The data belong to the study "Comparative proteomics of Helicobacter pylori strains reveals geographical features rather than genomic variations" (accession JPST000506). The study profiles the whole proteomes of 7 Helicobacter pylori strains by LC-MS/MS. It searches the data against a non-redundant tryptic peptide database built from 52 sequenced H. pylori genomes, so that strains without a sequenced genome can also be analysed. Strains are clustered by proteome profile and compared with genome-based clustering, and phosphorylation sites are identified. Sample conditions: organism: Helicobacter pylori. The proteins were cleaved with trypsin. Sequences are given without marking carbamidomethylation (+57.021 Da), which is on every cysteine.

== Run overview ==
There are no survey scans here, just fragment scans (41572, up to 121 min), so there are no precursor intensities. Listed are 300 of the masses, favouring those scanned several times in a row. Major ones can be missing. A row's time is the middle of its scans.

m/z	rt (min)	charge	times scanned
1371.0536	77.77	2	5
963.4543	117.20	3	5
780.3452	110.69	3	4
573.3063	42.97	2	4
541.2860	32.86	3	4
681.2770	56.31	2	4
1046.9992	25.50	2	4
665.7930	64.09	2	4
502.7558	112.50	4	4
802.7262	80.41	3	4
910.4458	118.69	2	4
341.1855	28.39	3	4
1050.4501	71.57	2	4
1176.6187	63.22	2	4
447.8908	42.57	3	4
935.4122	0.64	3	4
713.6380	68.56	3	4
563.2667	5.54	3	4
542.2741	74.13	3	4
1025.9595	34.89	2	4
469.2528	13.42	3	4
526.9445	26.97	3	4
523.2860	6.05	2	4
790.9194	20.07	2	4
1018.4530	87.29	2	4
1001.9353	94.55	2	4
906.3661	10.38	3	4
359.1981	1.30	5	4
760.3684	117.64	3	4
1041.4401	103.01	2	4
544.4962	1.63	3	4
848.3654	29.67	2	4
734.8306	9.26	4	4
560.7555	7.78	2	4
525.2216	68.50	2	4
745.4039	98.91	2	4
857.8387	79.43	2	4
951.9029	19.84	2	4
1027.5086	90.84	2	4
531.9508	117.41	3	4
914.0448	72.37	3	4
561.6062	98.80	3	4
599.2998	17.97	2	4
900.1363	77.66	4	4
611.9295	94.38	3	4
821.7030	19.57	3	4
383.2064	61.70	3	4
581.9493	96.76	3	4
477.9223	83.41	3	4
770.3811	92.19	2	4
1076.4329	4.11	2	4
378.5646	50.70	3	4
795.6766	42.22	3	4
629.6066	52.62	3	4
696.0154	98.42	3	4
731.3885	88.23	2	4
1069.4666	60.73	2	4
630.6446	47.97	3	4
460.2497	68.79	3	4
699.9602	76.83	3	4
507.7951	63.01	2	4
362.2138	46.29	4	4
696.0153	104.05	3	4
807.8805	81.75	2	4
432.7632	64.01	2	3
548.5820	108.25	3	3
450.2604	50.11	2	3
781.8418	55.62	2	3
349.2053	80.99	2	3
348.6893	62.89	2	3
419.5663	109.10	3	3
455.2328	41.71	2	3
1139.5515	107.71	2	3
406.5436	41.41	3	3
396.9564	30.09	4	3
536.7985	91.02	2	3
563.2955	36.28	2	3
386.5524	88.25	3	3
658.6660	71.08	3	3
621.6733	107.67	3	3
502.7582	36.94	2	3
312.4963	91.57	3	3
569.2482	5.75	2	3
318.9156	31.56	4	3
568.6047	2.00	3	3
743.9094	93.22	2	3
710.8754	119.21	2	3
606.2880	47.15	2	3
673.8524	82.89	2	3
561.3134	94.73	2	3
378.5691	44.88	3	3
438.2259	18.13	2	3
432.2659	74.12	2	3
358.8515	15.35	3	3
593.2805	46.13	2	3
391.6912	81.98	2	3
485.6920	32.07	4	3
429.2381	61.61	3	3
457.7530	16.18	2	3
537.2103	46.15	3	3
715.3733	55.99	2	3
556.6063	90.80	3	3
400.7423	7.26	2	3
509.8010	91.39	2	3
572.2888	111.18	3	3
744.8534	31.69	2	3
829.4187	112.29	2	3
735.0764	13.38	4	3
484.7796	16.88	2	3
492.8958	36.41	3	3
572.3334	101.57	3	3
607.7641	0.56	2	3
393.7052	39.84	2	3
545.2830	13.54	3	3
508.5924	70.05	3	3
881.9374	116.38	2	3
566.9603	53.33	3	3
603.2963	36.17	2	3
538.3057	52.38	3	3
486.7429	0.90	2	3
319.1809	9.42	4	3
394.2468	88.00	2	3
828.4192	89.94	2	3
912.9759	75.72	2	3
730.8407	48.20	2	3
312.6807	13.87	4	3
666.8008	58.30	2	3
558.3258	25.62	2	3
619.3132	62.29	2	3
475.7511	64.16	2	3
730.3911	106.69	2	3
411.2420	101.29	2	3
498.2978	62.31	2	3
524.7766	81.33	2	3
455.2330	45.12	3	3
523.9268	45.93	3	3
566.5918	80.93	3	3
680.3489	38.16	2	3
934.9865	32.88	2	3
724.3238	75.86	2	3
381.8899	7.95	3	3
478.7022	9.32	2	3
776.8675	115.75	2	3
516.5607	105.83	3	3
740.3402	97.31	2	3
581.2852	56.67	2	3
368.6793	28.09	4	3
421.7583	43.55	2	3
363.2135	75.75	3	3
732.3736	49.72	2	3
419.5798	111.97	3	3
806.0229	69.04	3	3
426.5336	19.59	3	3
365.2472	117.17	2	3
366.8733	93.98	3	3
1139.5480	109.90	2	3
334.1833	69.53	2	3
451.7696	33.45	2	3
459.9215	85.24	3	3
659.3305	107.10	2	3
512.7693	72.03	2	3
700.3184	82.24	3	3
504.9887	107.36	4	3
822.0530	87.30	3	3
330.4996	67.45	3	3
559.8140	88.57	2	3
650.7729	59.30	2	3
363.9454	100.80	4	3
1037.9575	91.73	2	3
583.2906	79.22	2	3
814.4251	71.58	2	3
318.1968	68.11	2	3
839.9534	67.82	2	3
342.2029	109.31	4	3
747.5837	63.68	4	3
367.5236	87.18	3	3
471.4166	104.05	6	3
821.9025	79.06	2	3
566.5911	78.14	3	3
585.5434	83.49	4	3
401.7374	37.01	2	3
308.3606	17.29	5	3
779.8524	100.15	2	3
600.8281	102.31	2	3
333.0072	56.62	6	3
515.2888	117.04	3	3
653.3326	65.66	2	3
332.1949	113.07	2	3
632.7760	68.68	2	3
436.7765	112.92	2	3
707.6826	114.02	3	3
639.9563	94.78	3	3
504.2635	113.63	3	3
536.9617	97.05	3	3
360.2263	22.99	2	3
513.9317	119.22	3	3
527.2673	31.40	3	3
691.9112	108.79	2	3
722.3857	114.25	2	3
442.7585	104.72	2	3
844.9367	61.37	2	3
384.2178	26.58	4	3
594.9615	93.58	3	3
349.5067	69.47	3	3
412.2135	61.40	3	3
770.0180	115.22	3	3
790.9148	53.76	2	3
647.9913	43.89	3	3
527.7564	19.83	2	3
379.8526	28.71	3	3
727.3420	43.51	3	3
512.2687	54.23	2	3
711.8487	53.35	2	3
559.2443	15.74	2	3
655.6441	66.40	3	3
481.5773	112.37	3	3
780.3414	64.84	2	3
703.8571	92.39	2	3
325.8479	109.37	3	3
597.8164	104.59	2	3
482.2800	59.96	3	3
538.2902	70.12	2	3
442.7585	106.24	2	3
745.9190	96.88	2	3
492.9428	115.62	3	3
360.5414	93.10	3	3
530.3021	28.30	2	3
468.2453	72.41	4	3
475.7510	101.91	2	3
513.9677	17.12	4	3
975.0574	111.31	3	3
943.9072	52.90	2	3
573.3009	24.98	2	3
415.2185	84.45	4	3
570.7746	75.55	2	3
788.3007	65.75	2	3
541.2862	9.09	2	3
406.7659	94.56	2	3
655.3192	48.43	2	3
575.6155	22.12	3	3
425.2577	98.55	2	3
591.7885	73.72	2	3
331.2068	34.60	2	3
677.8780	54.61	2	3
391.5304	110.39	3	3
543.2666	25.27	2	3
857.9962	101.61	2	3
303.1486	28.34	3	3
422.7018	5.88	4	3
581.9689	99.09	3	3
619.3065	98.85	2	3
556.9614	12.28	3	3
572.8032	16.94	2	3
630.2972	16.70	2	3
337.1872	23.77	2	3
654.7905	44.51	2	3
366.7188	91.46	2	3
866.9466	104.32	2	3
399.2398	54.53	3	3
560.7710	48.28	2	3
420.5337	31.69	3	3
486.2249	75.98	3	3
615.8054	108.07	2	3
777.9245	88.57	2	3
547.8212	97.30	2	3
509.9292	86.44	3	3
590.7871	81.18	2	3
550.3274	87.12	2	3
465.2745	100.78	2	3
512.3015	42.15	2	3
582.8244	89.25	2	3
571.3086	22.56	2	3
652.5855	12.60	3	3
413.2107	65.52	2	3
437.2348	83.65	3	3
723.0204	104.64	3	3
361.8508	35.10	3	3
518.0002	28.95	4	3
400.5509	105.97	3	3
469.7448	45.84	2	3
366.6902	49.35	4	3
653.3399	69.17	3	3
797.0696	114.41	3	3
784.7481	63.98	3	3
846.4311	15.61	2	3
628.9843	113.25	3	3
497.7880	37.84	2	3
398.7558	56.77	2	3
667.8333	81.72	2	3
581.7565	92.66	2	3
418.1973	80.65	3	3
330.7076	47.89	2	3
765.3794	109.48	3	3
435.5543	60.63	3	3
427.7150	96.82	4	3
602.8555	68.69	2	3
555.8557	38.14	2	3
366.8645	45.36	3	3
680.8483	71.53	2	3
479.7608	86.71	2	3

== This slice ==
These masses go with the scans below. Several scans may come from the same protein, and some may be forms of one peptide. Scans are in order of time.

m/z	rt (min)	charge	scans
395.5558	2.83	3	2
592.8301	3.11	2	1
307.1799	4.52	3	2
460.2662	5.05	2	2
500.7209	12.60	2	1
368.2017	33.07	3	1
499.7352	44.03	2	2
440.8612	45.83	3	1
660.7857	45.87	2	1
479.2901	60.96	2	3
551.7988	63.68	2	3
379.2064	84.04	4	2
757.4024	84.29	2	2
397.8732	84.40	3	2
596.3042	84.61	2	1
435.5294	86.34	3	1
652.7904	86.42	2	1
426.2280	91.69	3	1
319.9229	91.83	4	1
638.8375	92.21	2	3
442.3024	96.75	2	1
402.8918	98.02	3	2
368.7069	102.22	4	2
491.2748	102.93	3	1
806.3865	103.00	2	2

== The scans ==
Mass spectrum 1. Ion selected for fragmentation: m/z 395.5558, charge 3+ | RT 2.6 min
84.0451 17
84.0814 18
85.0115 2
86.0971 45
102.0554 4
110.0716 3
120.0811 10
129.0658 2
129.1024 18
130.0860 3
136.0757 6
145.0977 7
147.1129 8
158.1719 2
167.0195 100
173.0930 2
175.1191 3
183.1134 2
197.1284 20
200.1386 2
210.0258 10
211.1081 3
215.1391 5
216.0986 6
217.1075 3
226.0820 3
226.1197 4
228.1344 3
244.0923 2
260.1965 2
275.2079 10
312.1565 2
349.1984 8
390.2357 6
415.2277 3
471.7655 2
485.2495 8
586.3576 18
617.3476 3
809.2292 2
Annotation: 147.1129 (y1+ +K); 275.2079 (y2+ +K); 390.2357 (y3+ +D); 586.3576 (y5+ +PV); 415.2277 (y7++ +NE); 471.7655 (y8++ +L); 129.1024 (y1-H2O+); 130.0860 (y1-NH3+); 349.1984 (y6-H2O++); 102.0554 (a1+); 215.1391 (a2+); 312.1565 (PVD internal); 84.0451 (Imm-E-H2O); 84.0814 (Imm-K-NH3); 86.0971 (Imm-L/I)
Top candidate: ELLNEPVDKK (0.99)
Protein: TerB family tellurite resistance protein (RGC53_04900, A0AAW8XFF3)

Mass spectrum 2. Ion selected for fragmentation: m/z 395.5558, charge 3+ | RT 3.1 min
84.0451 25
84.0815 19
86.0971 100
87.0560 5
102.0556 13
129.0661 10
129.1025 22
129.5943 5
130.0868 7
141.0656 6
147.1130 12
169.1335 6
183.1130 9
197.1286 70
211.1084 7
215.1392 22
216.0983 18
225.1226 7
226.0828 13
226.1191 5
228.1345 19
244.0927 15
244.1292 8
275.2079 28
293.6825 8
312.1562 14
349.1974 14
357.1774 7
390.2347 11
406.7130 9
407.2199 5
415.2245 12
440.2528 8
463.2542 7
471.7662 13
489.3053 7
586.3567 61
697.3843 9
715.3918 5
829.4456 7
The same precursor as scan 1. The peaks in common include that scan's y1+, y2+, y3+, y5+, y7++ and y8++.
Annotation: 147.1130 (y1+ +K); 275.2079 (y2+ +K); 390.2347 (y3+ +D); 489.3053 (y4+ +V); 586.3567 (y5+ +P); 293.6825 (y5++); 829.4456 (y7+ +NE); 415.2245 (y7++); 471.7662 (y8++ +L); 129.1025 (y1-H2O+); 130.0868 (y1-NH3+); 129.5943 (y2-NH3++); 697.3843 (y6-H2O+); 349.1974 (y6-H2O++); 406.7130 (y7-NH3++); 463.2542 (y8-NH3++); 225.1226 (b2-H2O+); 102.0556 (a1+); 215.1392 (a2+); 169.1335 (PV-CO internal); 197.1286 (PV internal); 216.0983 (NE-CO internal); 226.0828 (NE-H2O internal); 228.1345 (LN internal); 244.0927 (NE internal); 244.1292 (DK internal); 312.1562 (PVD internal); 357.1774 (LNE internal); 440.2528 (PVDK internal); 84.0451 (Imm-E-H2O); 84.0815 (Imm-K-NH3); 86.0971 (Imm-L/I); 87.0560 (Imm-N)
Top candidate: ELLNEPVDKK (0.99)
Protein: TerB family tellurite resistance protein (RGC53_04900, A0AAW8XFF3)

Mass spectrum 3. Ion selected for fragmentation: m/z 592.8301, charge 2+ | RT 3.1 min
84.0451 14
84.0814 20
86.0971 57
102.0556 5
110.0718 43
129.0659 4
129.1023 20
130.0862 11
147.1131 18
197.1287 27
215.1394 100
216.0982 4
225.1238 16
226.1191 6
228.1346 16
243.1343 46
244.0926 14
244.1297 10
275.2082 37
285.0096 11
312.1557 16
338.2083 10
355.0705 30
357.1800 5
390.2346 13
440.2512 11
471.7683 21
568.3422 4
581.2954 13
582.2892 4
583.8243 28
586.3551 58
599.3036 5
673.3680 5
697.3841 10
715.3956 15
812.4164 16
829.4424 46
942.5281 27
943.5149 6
Same neutral mass as scan 1, in a different charge state. Shared peaks include that scan's y1+, y2+, y3+, y5+ and y8++.
Annotation: 147.1131 (y1+ +K); 275.2082 (y2+ +K); 390.2346 (y3+ +D); 586.3551 (y5+ +PV); 715.3956 (y6+ +E); 829.4424 (y7+ +N); 942.5281 (y8+ +L); 471.7683 (y8++); 243.1343 (b2+ +EL); 599.3036 (b5+ +LNE); 129.1023 (y1-H2O+); 130.0862 (y1-NH3+); 568.3422 (y5-H2O+); 697.3841 (y6-H2O+); 812.4164 (y7-NH3+); 225.1238 (b2-H2O+); 338.2083 (b3-H2O+); 581.2954 (b5-H2O+); 102.0556 (a1+); 215.1394 (a2+); 583.8243 (precursor-H2O++); 197.1287 (PV internal); 216.0982 (NE-CO internal); 228.1346 (LN internal); 244.0926 (NE internal); 244.1297 (DK internal); 312.1557 (PVD internal); 357.1800 (LNE internal); 440.2512 (PVDK internal); 84.0451 (Imm-E-H2O); 84.0814 (Imm-K-NH3); 86.0971 (Imm-L/I)
Top candidate: ELLNEPVDKK (0.99)
Protein: TerB family tellurite resistance protein (RGC53_04900, A0AAW8XFF3)

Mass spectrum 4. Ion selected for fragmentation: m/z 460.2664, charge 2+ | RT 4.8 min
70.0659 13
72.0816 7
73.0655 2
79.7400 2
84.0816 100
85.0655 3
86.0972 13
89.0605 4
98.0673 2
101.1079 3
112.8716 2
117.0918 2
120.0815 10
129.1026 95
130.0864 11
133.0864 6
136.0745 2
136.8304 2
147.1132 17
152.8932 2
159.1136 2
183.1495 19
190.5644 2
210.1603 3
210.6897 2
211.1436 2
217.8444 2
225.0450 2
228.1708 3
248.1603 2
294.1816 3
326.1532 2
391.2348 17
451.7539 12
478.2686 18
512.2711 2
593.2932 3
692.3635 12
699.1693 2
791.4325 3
Annotation: 147.1132 (y1+ +K); 294.1816 (y2+ +F); 391.2348 (y3+ +P); 478.2686 (y4+ +S); 593.2932 (y5+ +D); 692.3635 (y6+ +V); 791.4325 (y7+ +V); 228.1708 (b2+ +KV); 129.1026 (y1-H2O+); 130.0864 (y1-NH3+); 210.1603 (b2-H2O+); 211.1436 (b2-NH3+); 512.2711 (b5-NH3+); 101.1079 (a1+); 451.7539 (precursor-NH3++); 70.0659 (Imm-P); 72.0816 (Imm-V); 84.0816 (Imm-K-NH3); 120.0815 (Imm-F)
Top candidate: KVVDSPFK (0.99)
Protein: Small ribosomal subunit protein bS18 (rpsR, P66459)

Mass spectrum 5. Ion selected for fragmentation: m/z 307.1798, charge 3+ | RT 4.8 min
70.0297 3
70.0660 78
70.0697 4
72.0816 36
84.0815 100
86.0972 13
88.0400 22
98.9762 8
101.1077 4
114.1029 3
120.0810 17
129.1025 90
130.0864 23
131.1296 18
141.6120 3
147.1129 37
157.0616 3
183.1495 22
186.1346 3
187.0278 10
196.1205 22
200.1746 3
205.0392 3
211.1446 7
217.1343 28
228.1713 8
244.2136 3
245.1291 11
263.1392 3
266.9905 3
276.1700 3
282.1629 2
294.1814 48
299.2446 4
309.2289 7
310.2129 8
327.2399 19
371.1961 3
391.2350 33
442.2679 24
The same neutral mass as scan 4, in a different charge state and at about the same time. The peaks in common include scan 4's b2+, y1+, y2+ and y3+.
Annotation: 147.1129 (y1+ +K); 294.1814 (y2+ +F); 391.2350 (y3+ +P); 196.1205 (y3++); 228.1713 (b2+ +KV); 327.2399 (b3+ +V); 442.2679 (b4+ +D); 129.1025 (y1-H2O+); 130.0864 (y1-NH3+); 276.1700 (y2-H2O+); 211.1446 (b2-NH3+); 309.2289 (b3-H2O+); 310.2129 (b3-NH3+); 101.1077 (a1+); 200.1746 (a2+); 299.2446 (a3+); 217.1343 (PF-CO internal); 245.1291 (PF internal); 70.0660 (Imm-P); 72.0816 (Imm-V); 84.0815 (Imm-K-NH3); 88.0400 (Imm-D); 120.0810 (Imm-F)
Top candidate: KVVDSPFK (0.99)
Protein: Small ribosomal subunit protein bS18 (rpsR, P66459)

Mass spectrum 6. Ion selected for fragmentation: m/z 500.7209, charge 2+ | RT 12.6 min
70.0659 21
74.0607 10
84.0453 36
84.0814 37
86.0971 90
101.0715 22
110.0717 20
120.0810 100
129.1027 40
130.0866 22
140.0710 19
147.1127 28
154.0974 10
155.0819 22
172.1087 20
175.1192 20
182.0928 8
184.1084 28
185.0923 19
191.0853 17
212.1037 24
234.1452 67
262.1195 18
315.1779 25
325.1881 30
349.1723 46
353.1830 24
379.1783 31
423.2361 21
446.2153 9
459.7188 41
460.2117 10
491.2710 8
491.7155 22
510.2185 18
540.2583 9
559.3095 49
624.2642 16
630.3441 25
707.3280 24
Annotation: 175.1192 (y1+ +R); 379.1783 (y3+ +GM(+15.99)); 510.2185 (y4+ +M); 624.2642 (y5+ +N); 315.1779 (y3-CH4SO+); 446.2153 (y4-CH4SO+); 707.3280 (y6-CH4SO+); 212.1037 (b2-H2O+); 101.0715 (a1+); 491.7155 (precursor-H2O++); 74.0607 (Imm-T); 84.0453 (Imm-Q-NH3); 120.0810 (Imm-F)
Top candidate: QTFNMGM(+15.99)R (0.90); alternatively QTFNM(+15.99)GMR (0.10)
Same sequence; the site is what is uncertain.
Protein: TonB-dependent receptor family protein (F7218_04630, A0A7K1P0Z6)

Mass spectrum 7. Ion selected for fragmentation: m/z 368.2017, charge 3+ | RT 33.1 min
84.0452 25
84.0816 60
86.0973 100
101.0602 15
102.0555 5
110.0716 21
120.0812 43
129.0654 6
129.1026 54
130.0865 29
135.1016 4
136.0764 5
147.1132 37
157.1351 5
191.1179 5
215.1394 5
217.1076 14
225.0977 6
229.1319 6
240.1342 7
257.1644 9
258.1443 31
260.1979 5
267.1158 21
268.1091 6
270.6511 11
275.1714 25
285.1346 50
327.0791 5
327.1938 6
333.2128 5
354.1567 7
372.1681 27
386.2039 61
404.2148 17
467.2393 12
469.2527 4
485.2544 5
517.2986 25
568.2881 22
Annotation: 147.1132 (y1+ +K); 275.1714 (y2+ +Q); 404.2148 (y3+ +E); 517.2986 (y4+ +L); 285.1346 (b2+ +FH); 372.1681 (b3+ +S); 485.2544 (b4+ +L); 129.1026 (y1-H2O+); 130.0865 (y1-NH3+); 258.1443 (y2-NH3+); 386.2039 (y3-H2O+); 354.1567 (b3-H2O+); 467.2393 (b4-H2O+); 568.2881 (b5-H2O+); 215.1394 (LT internal); 225.0977 (HS internal); 84.0452 (Imm-E-H2O); 84.0816 (Imm-K-NH3); 86.0973 (Imm-L/I); 102.0555 (Imm-E); 110.0716 (Imm-H); 120.0812 (Imm-F)
Top candidate: FHSLTLEQK (0.99)
Protein: Phosphatidylglycerol lysyltransferase C-terminal domain-containing protein (BB406_03765, A0AAE5NYR1)

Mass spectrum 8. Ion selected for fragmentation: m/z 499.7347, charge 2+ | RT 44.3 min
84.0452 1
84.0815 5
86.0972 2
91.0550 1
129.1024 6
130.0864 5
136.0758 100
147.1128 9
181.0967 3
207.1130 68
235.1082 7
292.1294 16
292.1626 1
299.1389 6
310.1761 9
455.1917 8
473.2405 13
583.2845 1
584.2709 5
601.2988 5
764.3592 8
Annotation: 147.1128 (y1+ +K); 310.1761 (y2+ +Y); 473.2405 (y3+ +Y); 601.2988 (y4+ +Q); 764.3592 (y5+ +Y); 235.1082 (b2+ +AY); 129.1024 (y1-H2O+); 130.0864 (y1-NH3+); 583.2845 (y4-H2O+); 584.2709 (y4-NH3+); 207.1130 (a2+); 292.1294 (YQ internal); 455.1917 (YYQ internal); 84.0452 (Imm-Q-NH3); 84.0815 (Imm-K-NH3); 136.0758 (Imm-Y)
Top candidate: AYYQYYK (0.99)
Protein: TonB-dependent receptor family protein (F7218_04630, A0A7K1P0Z6)

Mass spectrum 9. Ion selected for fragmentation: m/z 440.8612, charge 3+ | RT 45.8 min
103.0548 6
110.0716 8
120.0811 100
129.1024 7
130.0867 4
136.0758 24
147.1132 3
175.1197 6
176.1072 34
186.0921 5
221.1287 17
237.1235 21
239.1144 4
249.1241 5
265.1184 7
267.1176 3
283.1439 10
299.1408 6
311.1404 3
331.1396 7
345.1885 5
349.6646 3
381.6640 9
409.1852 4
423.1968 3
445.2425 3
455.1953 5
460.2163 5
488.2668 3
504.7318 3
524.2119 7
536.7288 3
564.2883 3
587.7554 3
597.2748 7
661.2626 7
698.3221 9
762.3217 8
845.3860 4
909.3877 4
Annotation: 175.1197 (y1+ +R); 409.1852 (y3+ +M(+15.99)S); 524.2119 (y4+ +D); 661.2626 (y5+ +H); 331.1396 (y5++); 762.3217 (y6+ +T); 381.6640 (y6++); 909.3877 (y7+ +F); 455.1953 (y7++); 536.7288 (y8++ +Y); 249.1241 (b2+ +FT); 345.1885 (y3-CH4SO+); 460.2163 (y4-CH4SO+); 597.2748 (y5-CH4SO+); 299.1408 (y5-CH4SO++); 698.3221 (y6-CH4SO+); 349.6646 (y6-CH4SO++); 845.3860 (y7-CH4SO+); 423.1968 (y7-CH4SO++); 504.7318 (y8-CH4SO++); 221.1287 (a2+); 237.1235 (TY-CO internal); 239.1144 (TH internal); 265.1184 (TY internal); 283.1439 (YF-CO internal); 311.1404 (YF internal); 110.0716 (Imm-H); 120.0811 (Imm-F); 136.0758 (Imm-Y)
Top candidate: FTYFTHDM(+15.99)SR (0.99)
Protein: TonB-dependent receptor family protein (F7218_04630, A0A7K1P0Z6)

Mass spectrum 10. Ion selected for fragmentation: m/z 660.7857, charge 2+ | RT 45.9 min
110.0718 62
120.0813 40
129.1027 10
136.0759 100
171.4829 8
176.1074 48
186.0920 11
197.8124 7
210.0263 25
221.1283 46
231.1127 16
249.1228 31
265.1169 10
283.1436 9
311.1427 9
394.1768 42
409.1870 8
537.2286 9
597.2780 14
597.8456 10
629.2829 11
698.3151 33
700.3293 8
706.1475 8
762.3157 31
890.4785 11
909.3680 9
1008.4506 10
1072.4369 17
The same neutral mass as scan 9, in a different charge state and at about the same time. The peaks in common include scan 9's b2+, y3+ and y6+.
Annotation: 409.1870 (y3+ +M(+15.99)SR); 762.3157 (y6+ +THD); 1072.4369 (y8+ +YF); 249.1228 (b2+ +FT); 597.2780 (y5-CH4SO+); 1008.4506 (y8-CH4SO+); 231.1127 (b2-H2O+); 394.1768 (b3-H2O+); 221.1283 (a2+); 265.1169 (TY internal); 110.0718 (Imm-H); 120.0813 (Imm-F); 136.0759 (Imm-Y)
Top candidate: FTYFTHDM(+15.99)SR (0.90)
Protein: TonB-dependent receptor family protein (F7218_04630, A0A7K1P0Z6)

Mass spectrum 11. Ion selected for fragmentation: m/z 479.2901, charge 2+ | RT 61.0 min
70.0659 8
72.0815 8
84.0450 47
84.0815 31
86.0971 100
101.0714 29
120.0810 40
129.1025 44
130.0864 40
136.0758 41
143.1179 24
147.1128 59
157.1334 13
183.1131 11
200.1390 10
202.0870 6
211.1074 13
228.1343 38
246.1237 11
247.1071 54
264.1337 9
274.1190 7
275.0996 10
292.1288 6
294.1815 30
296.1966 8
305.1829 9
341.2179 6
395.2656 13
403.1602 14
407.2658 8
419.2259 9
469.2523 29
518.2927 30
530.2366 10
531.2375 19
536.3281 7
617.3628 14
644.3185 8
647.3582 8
Annotation: 147.1128 (y1+ +K); 305.1829 (y3+ +TG); 419.2259 (y4+ +N); 518.2927 (y5+ +V); 617.3628 (y6+ +V); 228.1343 (b2+ +LN); 341.2179 (b3+ +L); 129.1025 (y1-H2O+); 130.0864 (y1-NH3+); 211.1074 (b2-NH3+); 200.1390 (a2+); 72.0815 (Imm-V); 84.0815 (Imm-K-NH3); 86.0971 (Imm-L/I)
Top candidate: LNLVVNTGK (0.99)
Protein: TonB-dependent receptor family protein (F7218_04630, A0A7K1P0Z6)

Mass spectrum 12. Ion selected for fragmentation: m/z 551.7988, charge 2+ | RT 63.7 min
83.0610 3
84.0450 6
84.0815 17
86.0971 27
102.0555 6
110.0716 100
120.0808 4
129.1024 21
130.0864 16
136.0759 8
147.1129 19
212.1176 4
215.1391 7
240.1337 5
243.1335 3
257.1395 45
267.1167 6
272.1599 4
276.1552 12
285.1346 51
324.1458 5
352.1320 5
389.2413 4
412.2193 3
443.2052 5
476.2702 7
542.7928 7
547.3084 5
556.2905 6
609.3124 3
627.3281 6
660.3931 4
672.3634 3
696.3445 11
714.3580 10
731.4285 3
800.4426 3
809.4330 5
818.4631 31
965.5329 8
Annotation: 147.1129 (y1+ +K); 731.4285 (y6+); 818.4631 (y7+ +S); 285.1346 (b2+ +FH); 129.1024 (y1-H2O+); 130.0864 (y1-NH3+); 257.1395 (a2+); 542.7928 (precursor-H2O++); 215.1391 (LT internal); 243.1335 (LE internal); 84.0450 (Imm-E-H2O); 84.0815 (Imm-K-NH3); 86.0971 (Imm-L/I); 102.0555 (Imm-E); 110.0716 (Imm-H); 120.0808 (Imm-F)
Top candidate: FHSLTLEQK (0.90)
Protein: Phosphatidylglycerol lysyltransferase C-terminal domain-containing protein (BB406_03765, A0AAE5NYR1)

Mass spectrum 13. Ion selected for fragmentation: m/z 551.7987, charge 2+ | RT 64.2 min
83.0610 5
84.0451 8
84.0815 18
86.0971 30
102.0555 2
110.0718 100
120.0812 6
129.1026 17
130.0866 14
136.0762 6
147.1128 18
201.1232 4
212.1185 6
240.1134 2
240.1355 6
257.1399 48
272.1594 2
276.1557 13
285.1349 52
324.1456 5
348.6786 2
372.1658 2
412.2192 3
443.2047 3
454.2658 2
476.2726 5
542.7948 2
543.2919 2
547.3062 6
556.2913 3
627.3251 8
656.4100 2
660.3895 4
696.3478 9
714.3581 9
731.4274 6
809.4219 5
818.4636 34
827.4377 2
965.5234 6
The same precursor as scan 12. Recurring here: that scan's b2+, y1+, y6+ and y7+.
Annotation: 147.1128 (y1+ +K); 731.4274 (y6+); 818.4636 (y7+ +S); 285.1349 (b2+ +FH); 372.1658 (b3+ +S); 129.1026 (y1-H2O+); 130.0866 (y1-NH3+); 257.1399 (a2+); 542.7948 (precursor-H2O++); 543.2919 (precursor-NH3++); 201.1232 (SL internal); 84.0451 (Imm-E-H2O); 84.0815 (Imm-K-NH3); 86.0971 (Imm-L/I); 102.0555 (Imm-E); 110.0718 (Imm-H); 120.0812 (Imm-F)
Top candidate: FHSLTLEQK (0.70); alternatively FHSLTLQEK (0.10)
These differ by one swap of neighbours.
Protein: Phosphatidylglycerol lysyltransferase C-terminal domain-containing protein (BB406_03765, A0AAE5NYR1), if the peptide is right

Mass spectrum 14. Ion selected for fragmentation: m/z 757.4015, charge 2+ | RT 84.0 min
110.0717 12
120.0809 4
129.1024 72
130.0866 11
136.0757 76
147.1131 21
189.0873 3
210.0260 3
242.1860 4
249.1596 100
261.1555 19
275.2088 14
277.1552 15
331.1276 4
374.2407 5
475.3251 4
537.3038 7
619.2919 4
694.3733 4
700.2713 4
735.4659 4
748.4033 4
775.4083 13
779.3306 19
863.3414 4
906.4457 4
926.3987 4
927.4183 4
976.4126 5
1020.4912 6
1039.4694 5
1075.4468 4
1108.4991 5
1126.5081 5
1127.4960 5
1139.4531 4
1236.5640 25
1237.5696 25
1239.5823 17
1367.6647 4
Annotation: 147.1131 (y1+ +K); 275.2088 (y2+ +K); 475.3251 (y4+ +SL); 735.4659 (y6+ +FI); 779.3306 (b6+); 926.3987 (b7+ +F); 1039.4694 (b8+ +I); 1126.5081 (b9+ +S); 1239.5823 (b10+ +L); 129.1024 (y1-H2O+); 130.0866 (y1-NH3+); 1108.4991 (b9-H2O+); 748.4033 (precursor-H2O++); 120.0809 (Imm-F); 136.0757 (Imm-Y)
Top candidate: RYSEQDFISLKK (0.99)
Protein: TerB family tellurite resistance protein (RGC53_04900, A0AAW8XFF3)

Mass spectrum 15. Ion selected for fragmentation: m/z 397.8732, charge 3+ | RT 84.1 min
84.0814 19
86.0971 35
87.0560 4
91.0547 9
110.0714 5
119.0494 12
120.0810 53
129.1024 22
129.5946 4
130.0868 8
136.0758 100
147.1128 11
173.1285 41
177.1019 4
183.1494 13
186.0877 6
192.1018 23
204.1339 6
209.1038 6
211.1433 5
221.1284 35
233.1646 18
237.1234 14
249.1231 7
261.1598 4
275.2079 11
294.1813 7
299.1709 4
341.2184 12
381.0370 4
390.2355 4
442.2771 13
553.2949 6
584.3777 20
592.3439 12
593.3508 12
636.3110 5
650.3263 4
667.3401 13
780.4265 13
Annotation: 147.1128 (y1+ +K); 275.2079 (y2+ +K); 390.2355 (y3+ +D); 553.2949 (y4+ +Y); 667.3401 (y5+ +N); 780.4265 (y6+ +L); 129.1024 (y1-H2O+); 130.0868 (y1-NH3+); 129.5946 (y2-NH3++); 237.1234 (a2+); 221.1284 (TF-CO internal); 233.1646 (FL-CO internal); 249.1231 (TF internal); 261.1598 (FL internal); 84.0814 (Imm-K-NH3); 86.0971 (Imm-L/I); 87.0560 (Imm-N); 120.0810 (Imm-F); 136.0758 (Imm-Y)
Top candidate: YTFLNYDKK (0.99)
Protein: TonB-dependent receptor family protein (F7218_04630, A0A7K1P0Z6)

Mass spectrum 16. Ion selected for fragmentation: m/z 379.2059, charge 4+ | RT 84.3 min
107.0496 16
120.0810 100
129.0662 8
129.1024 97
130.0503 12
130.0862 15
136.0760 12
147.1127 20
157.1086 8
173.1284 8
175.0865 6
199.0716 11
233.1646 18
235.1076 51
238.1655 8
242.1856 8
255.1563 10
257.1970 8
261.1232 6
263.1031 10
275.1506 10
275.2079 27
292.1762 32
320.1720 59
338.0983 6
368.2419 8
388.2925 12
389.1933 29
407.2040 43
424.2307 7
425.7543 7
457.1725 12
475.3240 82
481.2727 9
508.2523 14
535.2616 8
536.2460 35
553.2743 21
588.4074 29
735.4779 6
Same neutral mass as scan 14, at another charge and at about the same time. Recurring here: that scan's y1+, y2+, y4+ and y6+.
Annotation: 147.1127 (y1+ +K); 275.2079 (y2+ +K); 388.2925 (y3+ +L); 475.3240 (y4+ +S); 238.1655 (y4++); 588.4074 (y5+ +I); 735.4779 (y6+ +F); 368.2419 (y6++); 425.7543 (y7++ +D); 320.1720 (b2+ +RY); 407.2040 (b3+ +S); 536.2460 (b4+ +E); 129.1024 (y1-H2O+); 130.0862 (y1-NH3+); 257.1970 (y2-H2O+); 481.2727 (y8-NH3++); 389.1933 (b3-H2O+); 292.1762 (a2+); 508.2523 (a4+); 235.1076 (DF-CO internal); 242.1856 (LK internal); 263.1031 (DF internal); 120.0810 (Imm-F); 136.0760 (Imm-Y)
Top candidate: RYSEQDFISLKK (0.99)
Protein: TerB family tellurite resistance protein (RGC53_04900, A0AAW8XFF3)

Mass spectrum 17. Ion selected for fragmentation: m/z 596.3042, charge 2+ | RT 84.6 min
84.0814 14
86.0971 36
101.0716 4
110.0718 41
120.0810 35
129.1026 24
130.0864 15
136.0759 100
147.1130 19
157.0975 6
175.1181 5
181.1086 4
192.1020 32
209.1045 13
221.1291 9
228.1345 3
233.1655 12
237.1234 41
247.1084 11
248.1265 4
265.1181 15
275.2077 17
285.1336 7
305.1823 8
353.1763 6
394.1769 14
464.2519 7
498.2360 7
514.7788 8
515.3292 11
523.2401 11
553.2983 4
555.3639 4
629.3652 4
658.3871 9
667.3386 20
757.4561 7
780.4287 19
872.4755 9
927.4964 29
The same neutral mass as scan 15, in a different charge state and at about the same time. Recurring here: scan 15's y1+, y2+, y4+, y5+ and y6+.
Annotation: 147.1130 (y1+ +K); 275.2077 (y2+ +K); 553.2983 (y4+ +YD); 667.3386 (y5+ +N); 780.4287 (y6+ +L); 927.4964 (y7+ +F); 464.2519 (y7++); 514.7788 (y8++ +T); 265.1181 (b2+ +YT); 129.1026 (y1-H2O+); 130.0864 (y1-NH3+); 247.1084 (b2-H2O+); 394.1769 (b3-H2O+); 237.1234 (a2+); 228.1345 (LN internal); 84.0814 (Imm-K-NH3); 86.0971 (Imm-L/I); 120.0810 (Imm-F); 136.0759 (Imm-Y)
Top candidate: YTFLNYDKK (0.99)
Protein: TonB-dependent receptor family protein (F7218_04630, A0A7K1P0Z6)

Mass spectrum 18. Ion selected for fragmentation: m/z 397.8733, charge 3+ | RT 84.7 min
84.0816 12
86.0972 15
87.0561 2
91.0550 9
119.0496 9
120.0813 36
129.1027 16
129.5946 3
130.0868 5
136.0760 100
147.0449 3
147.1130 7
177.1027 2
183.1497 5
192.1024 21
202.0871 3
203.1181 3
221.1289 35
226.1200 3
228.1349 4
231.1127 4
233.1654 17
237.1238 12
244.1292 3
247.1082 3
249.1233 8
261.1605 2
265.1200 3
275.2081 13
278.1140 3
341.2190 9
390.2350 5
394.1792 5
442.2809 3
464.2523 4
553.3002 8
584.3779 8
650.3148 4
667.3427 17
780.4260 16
The same precursor as scan 15. Recurring here: scan 15's y1+, y2+, y3+, y4+, y5+ and y6+.
Annotation: 147.1130 (y1+ +K); 275.2081 (y2+ +K); 390.2350 (y3+ +D); 553.3002 (y4+ +Y); 667.3427 (y5+ +N); 780.4260 (y6+ +L); 464.2523 (y7++ +F); 265.1200 (b2+ +YT); 129.1027 (y1-H2O+); 130.0868 (y1-NH3+); 129.5946 (y2-NH3++); 650.3148 (y5-NH3+); 247.1082 (b2-H2O+); 394.1792 (b3-H2O+); 237.1238 (a2+); 221.1289 (TF-CO internal); 228.1349 (LN internal); 231.1127 (TF-H2O internal); 233.1654 (FL-CO internal); 244.1292 (DK internal); 249.1233 (TF internal); 261.1605 (FL internal); 278.1140 (NY internal); 84.0816 (Imm-K-NH3); 86.0972 (Imm-L/I); 87.0561 (Imm-N); 120.0813 (Imm-F); 136.0760 (Imm-Y)
Top candidate: YTFLNYDKK (0.99)
Protein: TonB-dependent receptor family protein (F7218_04630, A0A7K1P0Z6)

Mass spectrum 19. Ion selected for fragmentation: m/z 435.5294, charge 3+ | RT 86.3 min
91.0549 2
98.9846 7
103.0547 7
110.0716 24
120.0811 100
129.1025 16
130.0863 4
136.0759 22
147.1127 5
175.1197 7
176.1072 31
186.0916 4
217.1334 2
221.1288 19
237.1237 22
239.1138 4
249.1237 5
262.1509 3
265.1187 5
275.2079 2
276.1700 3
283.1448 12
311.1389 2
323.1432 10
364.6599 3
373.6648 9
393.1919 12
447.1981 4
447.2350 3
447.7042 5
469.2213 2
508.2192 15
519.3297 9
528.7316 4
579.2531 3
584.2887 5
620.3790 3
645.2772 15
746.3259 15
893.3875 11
Relative to scan 10, the neutral mass is about 15.99 Da lighter. Recurring here: scan 10's b2+. Shifted by that mass: scan 10's y3+ to 393.1919, y6+ to 746.3259.
Annotation: 175.1197 (y1+ +R); 262.1509 (y2+ +S); 393.1919 (y3+ +M); 508.2192 (y4+ +D); 645.2772 (y5+ +H); 323.1432 (y5++); 746.3259 (y6+ +T); 373.6648 (y6++); 893.3875 (y7+ +F); 447.1981 (y7++); 528.7316 (y8++ +Y); 579.2531 (y9++ +T); 249.1237 (b2+ +FT); 364.6599 (y6-H2O++); 221.1288 (a2+); 237.1237 (TY-CO internal); 239.1138 (TH internal); 265.1187 (TY internal); 283.1448 (YF-CO internal); 311.1389 (YF internal); 110.0716 (Imm-H); 120.0811 (Imm-F); 136.0759 (Imm-Y)
Top candidate: FTYFTHDMSR (0.99)
Protein: TonB-dependent receptor family protein (F7218_04630, A0A7K1P0Z6)

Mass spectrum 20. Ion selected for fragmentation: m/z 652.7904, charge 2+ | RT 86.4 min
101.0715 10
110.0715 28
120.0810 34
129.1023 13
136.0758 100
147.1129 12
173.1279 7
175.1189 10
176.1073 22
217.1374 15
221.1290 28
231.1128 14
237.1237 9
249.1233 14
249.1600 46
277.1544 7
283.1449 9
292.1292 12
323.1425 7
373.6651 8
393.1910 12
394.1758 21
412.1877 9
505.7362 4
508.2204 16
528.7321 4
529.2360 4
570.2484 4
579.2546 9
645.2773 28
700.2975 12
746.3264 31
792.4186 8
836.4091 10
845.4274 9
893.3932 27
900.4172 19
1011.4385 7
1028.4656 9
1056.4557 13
The same neutral mass as scan 19, at another charge and at about the same time. Shared peaks include scan 19's y4+, y5+, y5++, y6+, y6++, y7+, y8++ and y9++.
Annotation: 175.1189 (y1+ +R); 393.1910 (y3+ +MS); 508.2204 (y4+ +D); 645.2773 (y5+ +H); 323.1425 (y5++); 746.3264 (y6+ +T); 373.6651 (y6++); 893.3932 (y7+ +F); 1056.4557 (y8+ +Y); 528.7321 (y8++); 579.2546 (y9++ +T); 249.1233 (b2+ +FT); 412.1877 (b3+ +Y); 570.2484 (y9-H2O++); 231.1128 (b2-H2O+); 394.1758 (b3-H2O+); 221.1290 (a2+); 110.0715 (Imm-H); 120.0810 (Imm-F); 136.0758 (Imm-Y); 529.2360 (y8++ iso1)
Top candidate: FTYFTHDMSR (0.99)
Protein: TonB-dependent receptor family protein (F7218_04630, A0A7K1P0Z6)
Probable co-eluting peptide: IYQSLSDM(+15.99)GFK, charge 2, m/z 652.81; its peaks: 147.1129 (y1+); 277.1544 (b2+); 700.2975 (y6+); 900.4172 (y8+); 1011.4385 (b9+); 1028.4656 (y9+)

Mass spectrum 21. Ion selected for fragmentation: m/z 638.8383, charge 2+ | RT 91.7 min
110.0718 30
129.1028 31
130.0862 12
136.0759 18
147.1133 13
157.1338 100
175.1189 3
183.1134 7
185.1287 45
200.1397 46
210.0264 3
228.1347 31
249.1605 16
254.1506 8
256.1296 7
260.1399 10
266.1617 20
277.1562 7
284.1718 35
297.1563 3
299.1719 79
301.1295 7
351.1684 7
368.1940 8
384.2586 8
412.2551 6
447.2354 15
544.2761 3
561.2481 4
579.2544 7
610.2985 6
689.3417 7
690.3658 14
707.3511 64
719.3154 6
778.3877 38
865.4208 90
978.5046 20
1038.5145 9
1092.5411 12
Annotation: 147.1133 (y1+ +K); 284.1718 (y2+ +H); 447.2354 (y3+ +Y); 610.2985 (y4+ +Y); 707.3511 (y5+ +P); 778.3877 (y6+ +A); 865.4208 (y7+ +S); 978.5046 (y8+ +L); 1092.5411 (y9+ +N); 185.1287 (b2+ +AL); 299.1719 (b3+ +N); 412.2551 (b4+ +L); 129.1028 (y1-H2O+); 130.0862 (y1-NH3+); 266.1617 (y2-H2O+); 157.1338 (a2+); 384.2586 (a4+); 200.1397 (LN-CO internal); 228.1347 (LN internal); 256.1296 (SAP internal); 301.1295 (YH internal); 561.2481 (PYYH internal); 110.0718 (Imm-H); 136.0759 (Imm-Y)
Top candidate: ALNLSAPYYHK (0.99)
Protein: TerB family tellurite resistance protein (RGC53_04900, A0AAW8XFF3)

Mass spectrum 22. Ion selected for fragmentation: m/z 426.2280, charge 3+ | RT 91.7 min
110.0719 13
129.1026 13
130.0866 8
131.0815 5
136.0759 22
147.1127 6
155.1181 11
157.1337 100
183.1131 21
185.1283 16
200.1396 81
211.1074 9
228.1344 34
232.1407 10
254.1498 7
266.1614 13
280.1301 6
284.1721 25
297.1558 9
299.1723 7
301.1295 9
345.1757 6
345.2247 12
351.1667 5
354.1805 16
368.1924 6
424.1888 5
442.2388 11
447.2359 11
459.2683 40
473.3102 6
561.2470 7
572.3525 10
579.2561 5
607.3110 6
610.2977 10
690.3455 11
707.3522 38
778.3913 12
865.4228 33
The same neutral mass as scan 21, in a different charge state and at about the same time. Recurring here: scan 21's b3+, y1+, y2+, y3+, y4+, y5+, y6+ and y7+.
Annotation: 147.1127 (y1+ +K); 284.1721 (y2+ +H); 447.2359 (y3+ +Y); 610.2977 (y4+ +Y); 707.3522 (y5+ +P); 354.1805 (y5++); 778.3913 (y6+ +A); 865.4228 (y7+ +S); 185.1283 (b2+ +AL); 299.1723 (b3+ +N); 129.1026 (y1-H2O+); 130.0866 (y1-NH3+); 266.1614 (y2-H2O+); 157.1337 (a2+); 200.1396 (LN-CO internal); 228.1344 (LN internal); 301.1295 (YH internal); 424.1888 (PYY internal); 561.2470 (PYYH internal); 110.0719 (Imm-H); 136.0759 (Imm-Y)
Top candidate: ALNLSAPYYHK (0.99)
Protein: TerB family tellurite resistance protein (RGC53_04900, A0AAW8XFF3)

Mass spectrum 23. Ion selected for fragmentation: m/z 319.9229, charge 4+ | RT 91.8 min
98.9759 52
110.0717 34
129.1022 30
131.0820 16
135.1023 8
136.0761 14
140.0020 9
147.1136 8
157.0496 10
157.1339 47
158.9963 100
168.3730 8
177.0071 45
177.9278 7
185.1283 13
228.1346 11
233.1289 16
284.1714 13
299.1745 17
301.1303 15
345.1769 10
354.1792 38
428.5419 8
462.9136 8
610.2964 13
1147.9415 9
The same neutral mass as scan 22, in a different charge state and at about the same time. Shared peaks include that scan's b2+, b3+, y1+, y2+, y4+ and y5++.
Annotation: 147.1136 (y1+ +K); 284.1714 (y2+ +H); 610.2964 (y4+ +YY); 354.1792 (y5++ +P); 185.1283 (b2+ +AL); 299.1745 (b3+ +N); 129.1022 (y1-H2O+); 157.1339 (a2+); 110.0717 (Imm-H); 136.0761 (Imm-Y)
Top candidate: ALNLSAPYYHK (0.99)
Protein: TerB family tellurite resistance protein (RGC53_04900, A0AAW8XFF3)

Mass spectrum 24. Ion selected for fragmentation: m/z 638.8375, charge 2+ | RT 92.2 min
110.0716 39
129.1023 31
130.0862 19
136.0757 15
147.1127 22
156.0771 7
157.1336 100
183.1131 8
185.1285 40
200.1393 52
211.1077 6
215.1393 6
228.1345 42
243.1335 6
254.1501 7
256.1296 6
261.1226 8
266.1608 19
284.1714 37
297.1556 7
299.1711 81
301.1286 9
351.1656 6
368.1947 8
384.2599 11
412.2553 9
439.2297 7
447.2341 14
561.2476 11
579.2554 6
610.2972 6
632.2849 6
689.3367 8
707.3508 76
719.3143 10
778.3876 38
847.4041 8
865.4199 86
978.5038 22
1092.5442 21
Same precursor as scan 21. Recurring here: that scan's y2+, y3+, y4+, y5+, y6+, y7+, y8+ and y9+.
Annotation: 147.1127 (y1+ +K); 284.1714 (y2+ +H); 447.2341 (y3+ +Y); 610.2972 (y4+ +Y); 707.3508 (y5+ +P); 778.3876 (y6+ +A); 865.4199 (y7+ +S); 978.5038 (y8+ +L); 1092.5442 (y9+ +N); 185.1285 (b2+ +AL); 299.1711 (b3+ +N); 412.2553 (b4+ +L); 129.1023 (y1-H2O+); 130.0862 (y1-NH3+); 266.1608 (y2-H2O+); 847.4041 (y7-H2O+); 157.1336 (a2+); 384.2599 (a4+); 200.1393 (LN-CO internal); 228.1345 (LN internal); 256.1296 (SAP internal); 261.1226 (PY internal); 301.1286 (YH internal); 561.2476 (PYYH internal); 110.0716 (Imm-H); 136.0757 (Imm-Y)
Top candidate: ALNLSAPYYHK (0.99)
Protein: TerB family tellurite resistance protein (RGC53_04900, A0AAW8XFF3)

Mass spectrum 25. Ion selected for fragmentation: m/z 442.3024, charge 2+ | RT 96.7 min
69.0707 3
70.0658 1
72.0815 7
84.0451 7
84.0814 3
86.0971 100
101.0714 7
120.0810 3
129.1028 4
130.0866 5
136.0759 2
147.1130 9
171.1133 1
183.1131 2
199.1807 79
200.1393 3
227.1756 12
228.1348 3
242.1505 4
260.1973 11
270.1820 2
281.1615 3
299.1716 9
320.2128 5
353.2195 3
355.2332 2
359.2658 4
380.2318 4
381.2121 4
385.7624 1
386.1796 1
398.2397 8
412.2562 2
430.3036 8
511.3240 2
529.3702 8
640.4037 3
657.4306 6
Annotation: 147.1130 (y1+ +K); 260.1973 (y2+ +I); 359.2658 (y3+ +V); 430.3036 (y4+ +A); 529.3702 (y5+ +V); 657.4306 (y6+ +Q); 385.7624 (y7++ +I); 227.1756 (b2+ +LI); 355.2332 (b3+ +Q); 129.1028 (y1-H2O+); 130.0866 (y1-NH3+); 640.4037 (y6-NH3+); 199.1807 (a2+); 171.1133 (VA internal); 200.1393 (QV-CO internal); 228.1348 (QV internal); 242.1505 (IQ internal); 270.1820 (VAV internal); 299.1716 (QVA internal); 398.2397 (QVAV internal); 412.2562 (IQVA internal); 72.0815 (Imm-V); 84.0451 (Imm-Q-NH3); 84.0814 (Imm-K-NH3); 86.0971 (Imm-L/I); 101.0714 (Imm-Q)
Top candidate: LIQVAVIK (0.99)
Protein: a variant or close relative of Phosphatidylglycerol lysyltransferase C-terminal domain-containing protein (BB406_03765, A0AAE5NYR1)

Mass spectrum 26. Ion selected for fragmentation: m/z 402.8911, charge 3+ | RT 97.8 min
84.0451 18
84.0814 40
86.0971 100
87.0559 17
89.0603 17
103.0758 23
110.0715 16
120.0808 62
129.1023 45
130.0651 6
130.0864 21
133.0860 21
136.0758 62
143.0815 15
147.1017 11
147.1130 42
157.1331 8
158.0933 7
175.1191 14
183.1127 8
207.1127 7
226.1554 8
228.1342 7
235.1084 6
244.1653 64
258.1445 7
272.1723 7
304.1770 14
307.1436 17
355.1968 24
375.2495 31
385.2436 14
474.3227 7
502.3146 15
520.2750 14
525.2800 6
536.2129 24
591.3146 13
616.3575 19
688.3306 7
Annotation: 147.1130 (y1+ +K); 244.1653 (y2+ +P); 520.2750 (y4+ +FE); 591.3146 (y5+ +A); 304.1770 (b2+ +RF); 502.3146 (b4+ +VV); 616.3575 (b5+ +N); 129.1023 (y1-H2O+); 130.0864 (y1-NH3+); 226.1554 (y2-H2O+); 355.1968 (y3-H2O+); 688.3306 (y6-NH3+); 375.2495 (a3+); 474.3227 (a4+); 84.0451 (Imm-E-H2O); 84.0814 (Imm-K-NH3); 87.0559 (Imm-N); 120.0808 (Imm-F)
Top candidate: RFVVNAFEPK (0.99)
Protein: TonB-dependent receptor family protein (F7218_04630, A0A7K1P0Z6)

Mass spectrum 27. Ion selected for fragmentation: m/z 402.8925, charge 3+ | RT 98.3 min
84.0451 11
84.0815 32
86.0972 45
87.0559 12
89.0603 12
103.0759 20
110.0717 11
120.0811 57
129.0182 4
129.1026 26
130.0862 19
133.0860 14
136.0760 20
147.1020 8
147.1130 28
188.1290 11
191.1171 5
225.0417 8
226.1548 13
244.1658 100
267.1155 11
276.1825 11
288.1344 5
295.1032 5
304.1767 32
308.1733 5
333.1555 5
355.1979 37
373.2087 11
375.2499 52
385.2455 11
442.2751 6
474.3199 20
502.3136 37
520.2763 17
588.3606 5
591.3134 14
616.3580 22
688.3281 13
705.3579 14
Same precursor as scan 26. The peaks in common include scan 26's b2+, b4+, b5+, y1+, y2+, y4+ and y5+.
Annotation: 147.1130 (y1+ +K); 244.1658 (y2+ +P); 373.2087 (y3+ +E); 520.2763 (y4+ +F); 591.3134 (y5+ +A); 705.3579 (y6+ +N); 304.1767 (b2+ +RF); 502.3136 (b4+ +VV); 616.3580 (b5+ +N); 129.1026 (y1-H2O+); 130.0862 (y1-NH3+); 226.1548 (y2-H2O+); 355.1979 (y3-H2O+); 688.3281 (y6-NH3+); 276.1825 (a2+); 375.2499 (a3+); 474.3199 (a4+); 588.3606 (a5+); 333.1555 (NAF internal); 84.0451 (Imm-E-H2O); 84.0815 (Imm-K-NH3); 87.0559 (Imm-N); 120.0811 (Imm-F)
Top candidate: RFVVNAFEPK (0.99)
Protein: TonB-dependent receptor family protein (F7218_04630, A0A7K1P0Z6)

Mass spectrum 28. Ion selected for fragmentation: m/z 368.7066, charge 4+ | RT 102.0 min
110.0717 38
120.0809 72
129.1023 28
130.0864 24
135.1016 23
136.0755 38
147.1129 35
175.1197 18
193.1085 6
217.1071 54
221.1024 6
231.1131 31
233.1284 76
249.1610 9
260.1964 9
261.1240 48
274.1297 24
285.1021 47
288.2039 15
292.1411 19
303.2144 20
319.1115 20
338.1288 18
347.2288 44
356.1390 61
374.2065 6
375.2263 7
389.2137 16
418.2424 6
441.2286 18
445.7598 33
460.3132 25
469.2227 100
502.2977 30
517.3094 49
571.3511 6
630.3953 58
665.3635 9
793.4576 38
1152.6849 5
Annotation: 147.1129 (y1+ +K); 303.2144 (y2+ +R); 418.2424 (y3+ +D); 517.3094 (y4+ +V); 630.3953 (y5+ +I); 793.4576 (y6+ +Y); 445.7598 (y7++ +P); 502.2977 (y8++ +I); 285.1021 (b2+ +HM(+15.99)); 356.1390 (b3+ +A); 469.2227 (b4+ +L); 129.1023 (y1-H2O+); 130.0864 (y1-NH3+); 221.1024 (b2-CH4SO+); 292.1411 (b3-CH4SO+); 338.1288 (b3-H2O+); 441.2286 (a4+); 233.1284 (PY-CO internal); 261.1240 (PY internal); 374.2065 (IPY internal); 110.0717 (Imm-H); 136.0755 (Imm-Y)
Top candidate: HM(+15.99)ALIPYIVDRK (0.99)
Protein: Small ribosomal subunit protein bS18 (rpsR, P66459)

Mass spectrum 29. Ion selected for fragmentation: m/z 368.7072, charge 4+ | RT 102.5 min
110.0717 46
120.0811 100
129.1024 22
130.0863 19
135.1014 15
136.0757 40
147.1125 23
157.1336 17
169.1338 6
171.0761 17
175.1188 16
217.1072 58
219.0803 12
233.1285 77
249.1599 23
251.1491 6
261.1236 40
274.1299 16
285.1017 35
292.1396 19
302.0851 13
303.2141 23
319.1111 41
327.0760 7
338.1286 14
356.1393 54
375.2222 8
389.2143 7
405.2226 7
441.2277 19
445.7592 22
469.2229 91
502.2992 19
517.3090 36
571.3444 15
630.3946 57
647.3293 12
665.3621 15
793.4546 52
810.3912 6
The same precursor as scan 28. Recurring here: scan 28's b4+, y1+, y2+, y4+, y5+, y6+, y7++ and y8++.
Annotation: 147.1125 (y1+ +K); 303.2141 (y2+ +R); 517.3090 (y4+ +VD); 630.3946 (y5+ +I); 793.4546 (y6+ +Y); 445.7592 (y7++ +P); 502.2992 (y8++ +I); 285.1017 (b2+ +HM(+15.99)); 356.1393 (b3+ +A); 469.2229 (b4+ +L); 129.1024 (y1-H2O+); 130.0863 (y1-NH3+); 292.1396 (b3-CH4SO+); 338.1286 (b3-H2O+); 405.2226 (b4-CH4SO+); 441.2277 (a4+); 219.0803 (M(+15.99)A internal); 233.1285 (PY-CO internal); 261.1236 (PY internal); 110.0717 (Imm-H); 136.0757 (Imm-Y)
Top candidate: HM(+15.99)ALIPYIVDRK (0.99)
Protein: Small ribosomal subunit protein bS18 (rpsR, P66459)

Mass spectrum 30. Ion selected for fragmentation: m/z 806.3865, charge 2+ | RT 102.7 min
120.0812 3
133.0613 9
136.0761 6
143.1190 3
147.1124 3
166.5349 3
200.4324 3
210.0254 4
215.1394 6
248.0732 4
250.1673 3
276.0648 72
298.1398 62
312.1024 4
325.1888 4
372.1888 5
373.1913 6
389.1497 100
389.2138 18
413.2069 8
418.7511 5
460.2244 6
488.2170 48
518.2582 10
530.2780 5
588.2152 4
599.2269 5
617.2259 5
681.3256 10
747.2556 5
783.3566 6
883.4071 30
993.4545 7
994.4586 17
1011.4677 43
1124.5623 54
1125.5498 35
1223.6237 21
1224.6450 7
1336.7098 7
Annotation: 147.1124 (y1+ +K); 389.2138 (y3+ +NQ); 518.2582 (y4+ +E); 681.3256 (y5+ +Y); 883.4071 (y7+ +TT); 1011.4677 (y8+ +Q); 1124.5623 (y9+ +I); 1223.6237 (y10+ +V); 1336.7098 (y11+ +L); 276.0648 (b2+ +DC); 389.1497 (b3+ +L); 488.2170 (b4+ +V); 372.1888 (y3-NH3+); 993.4545 (y8-H2O+); 994.4586 (y8-NH3+); 248.0732 (a2+); 460.2244 (a4+); 373.1913 (CLV internal); 136.0761 (Imm-Y)
Top candidate: DCLVIQTTYENQK (0.99)
Protein: Phosphatidylglycerol lysyltransferase C-terminal domain-containing protein (BB406_03765, A0AAE5NYR1)

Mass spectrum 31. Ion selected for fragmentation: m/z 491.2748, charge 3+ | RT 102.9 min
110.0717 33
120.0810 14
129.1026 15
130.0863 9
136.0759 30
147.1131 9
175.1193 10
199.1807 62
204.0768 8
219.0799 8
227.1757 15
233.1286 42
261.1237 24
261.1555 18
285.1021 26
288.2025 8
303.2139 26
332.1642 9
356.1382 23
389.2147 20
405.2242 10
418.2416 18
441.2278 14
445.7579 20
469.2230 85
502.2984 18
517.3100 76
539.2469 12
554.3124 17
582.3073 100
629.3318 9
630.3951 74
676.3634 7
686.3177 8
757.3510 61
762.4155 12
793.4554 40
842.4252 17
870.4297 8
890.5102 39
Same neutral mass as scan 29, at another charge and at about the same time. Recurring here: that scan's b4+, y1+, y2+, y4+, y5+, y6+, y7++ and y8++.
Annotation: 147.1131 (y1+ +K); 303.2139 (y2+ +R); 418.2416 (y3+ +D); 517.3100 (y4+ +V); 630.3951 (y5+ +I); 793.4554 (y6+ +Y); 890.5102 (y7+ +P); 445.7579 (y7++); 502.2984 (y8++ +I); 285.1021 (b2+ +HM(+15.99)); 356.1382 (b3+ +A); 469.2230 (b4+ +L); 582.3073 (b5+ +I); 842.4252 (b7+ +PY); 129.1026 (y1-H2O+); 130.0863 (y1-NH3+); 405.2242 (b4-CH4SO+); 441.2278 (a4+); 554.3124 (a5+); 199.1807 (LI-CO internal); 219.0799 (M(+15.99)A internal); 227.1757 (LI internal); 233.1286 (PY-CO internal); 261.1237 (PY internal); 332.1642 (M(+15.99)AL internal); 110.0717 (Imm-H); 136.0759 (Imm-Y)
Top candidate: HM(+15.99)ALIPYIVDRK (0.99)
Protein: Small ribosomal subunit protein bS18 (rpsR, P66459)

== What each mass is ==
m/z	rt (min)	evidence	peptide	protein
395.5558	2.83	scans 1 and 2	ELLNEPVDKK	TerB family tellurite resistance protein (A0AAW8XFF3)
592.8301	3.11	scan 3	ELLNEPVDKK	TerB family tellurite resistance protein (A0AAW8XFF3)
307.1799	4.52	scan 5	KVVDSPFK	rpsR
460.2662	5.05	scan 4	KVVDSPFK	rpsR
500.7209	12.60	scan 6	QTFNMGM(+15.99)R (site uncertain)	TonB-dependent receptor family protein (A0A7K1P0Z6)
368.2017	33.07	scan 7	FHSLTLEQK	Phosphatidylglycerol lysyltransferase C-terminal domain-containing protein (A0AAE5NYR1)
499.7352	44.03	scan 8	AYYQYYK	TonB-dependent receptor family protein (A0A7K1P0Z6)
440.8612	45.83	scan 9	FTYFTHDM(+15.99)SR	TonB-dependent receptor family protein (A0A7K1P0Z6)
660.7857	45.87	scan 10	FTYFTHDM(+15.99)SR	TonB-dependent receptor family protein (A0A7K1P0Z6)
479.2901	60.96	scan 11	LNLVVNTGK	TonB-dependent receptor family protein (A0A7K1P0Z6)
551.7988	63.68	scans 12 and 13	FHSLTLEQK	Phosphatidylglycerol lysyltransferase C-terminal domain-containing protein (A0AAE5NYR1)
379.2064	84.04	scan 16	RYSEQDFISLKK	TerB family tellurite resistance protein (A0AAW8XFF3)
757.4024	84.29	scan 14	RYSEQDFISLKK	TerB family tellurite resistance protein (A0AAW8XFF3)
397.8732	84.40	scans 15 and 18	YTFLNYDKK	TonB-dependent receptor family protein (A0A7K1P0Z6)
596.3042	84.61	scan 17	YTFLNYDKK	TonB-dependent receptor family protein (A0A7K1P0Z6)
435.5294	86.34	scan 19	FTYFTHDMSR	TonB-dependent receptor family protein (A0A7K1P0Z6)
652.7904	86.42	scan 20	FTYFTHDMSR	TonB-dependent receptor family protein (A0A7K1P0Z6)
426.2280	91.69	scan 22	ALNLSAPYYHK	TerB family tellurite resistance protein (A0AAW8XFF3)
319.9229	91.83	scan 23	ALNLSAPYYHK	TerB family tellurite resistance protein (A0AAW8XFF3)
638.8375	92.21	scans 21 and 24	ALNLSAPYYHK	TerB family tellurite resistance protein (A0AAW8XFF3)
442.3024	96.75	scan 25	LIQVAVIK	a variant or close relative of Phosphatidylglycerol lysyltransferase C-terminal domain-containing protein (A0AAE5NYR1)
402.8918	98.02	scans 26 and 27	RFVVNAFEPK	TonB-dependent receptor family protein (A0A7K1P0Z6)
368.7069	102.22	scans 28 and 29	HM(+15.99)ALIPYIVDRK	rpsR
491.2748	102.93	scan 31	HM(+15.99)ALIPYIVDRK	rpsR
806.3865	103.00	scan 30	DCLVIQTTYENQK	Phosphatidylglycerol lysyltransferase C-terminal domain-containing protein (A0AAE5NYR1)

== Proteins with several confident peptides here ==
- Scans 1, 2, 3, 14, 16, 21, 22, 23 and 24: 3 peptides of TerB family tellurite resistance protein (RGC53_04900, A0AAW8XFF3). These scans cover residues 103-112, 213-223 and 229-240 of its 255 residues.
- Scans 4, 5, 28, 29 and 31: 2 peptides of Small ribosomal subunit protein bS18 (rpsR, P66459). These scans cover residues 64-83 of its 85 residues.
- Scans 6, 8, 9, 10, 11, 15, 17, 18, 19, 20, 26 and 27: 6 peptides of TonB-dependent receptor family protein (F7218_04630, A0A7K1P0Z6). These scans cover residues 279-285, 341-350, 406-424, 427-434 and 493-501 of its 790 residues.
- Scans 7, 12, 25 and 30: 3 peptides of Phosphatidylglycerol lysyltransferase C-terminal domain-containing protein (BB406_03765, A0AAE5NYR1) or of its close relatives. Scan 13 may belong here too.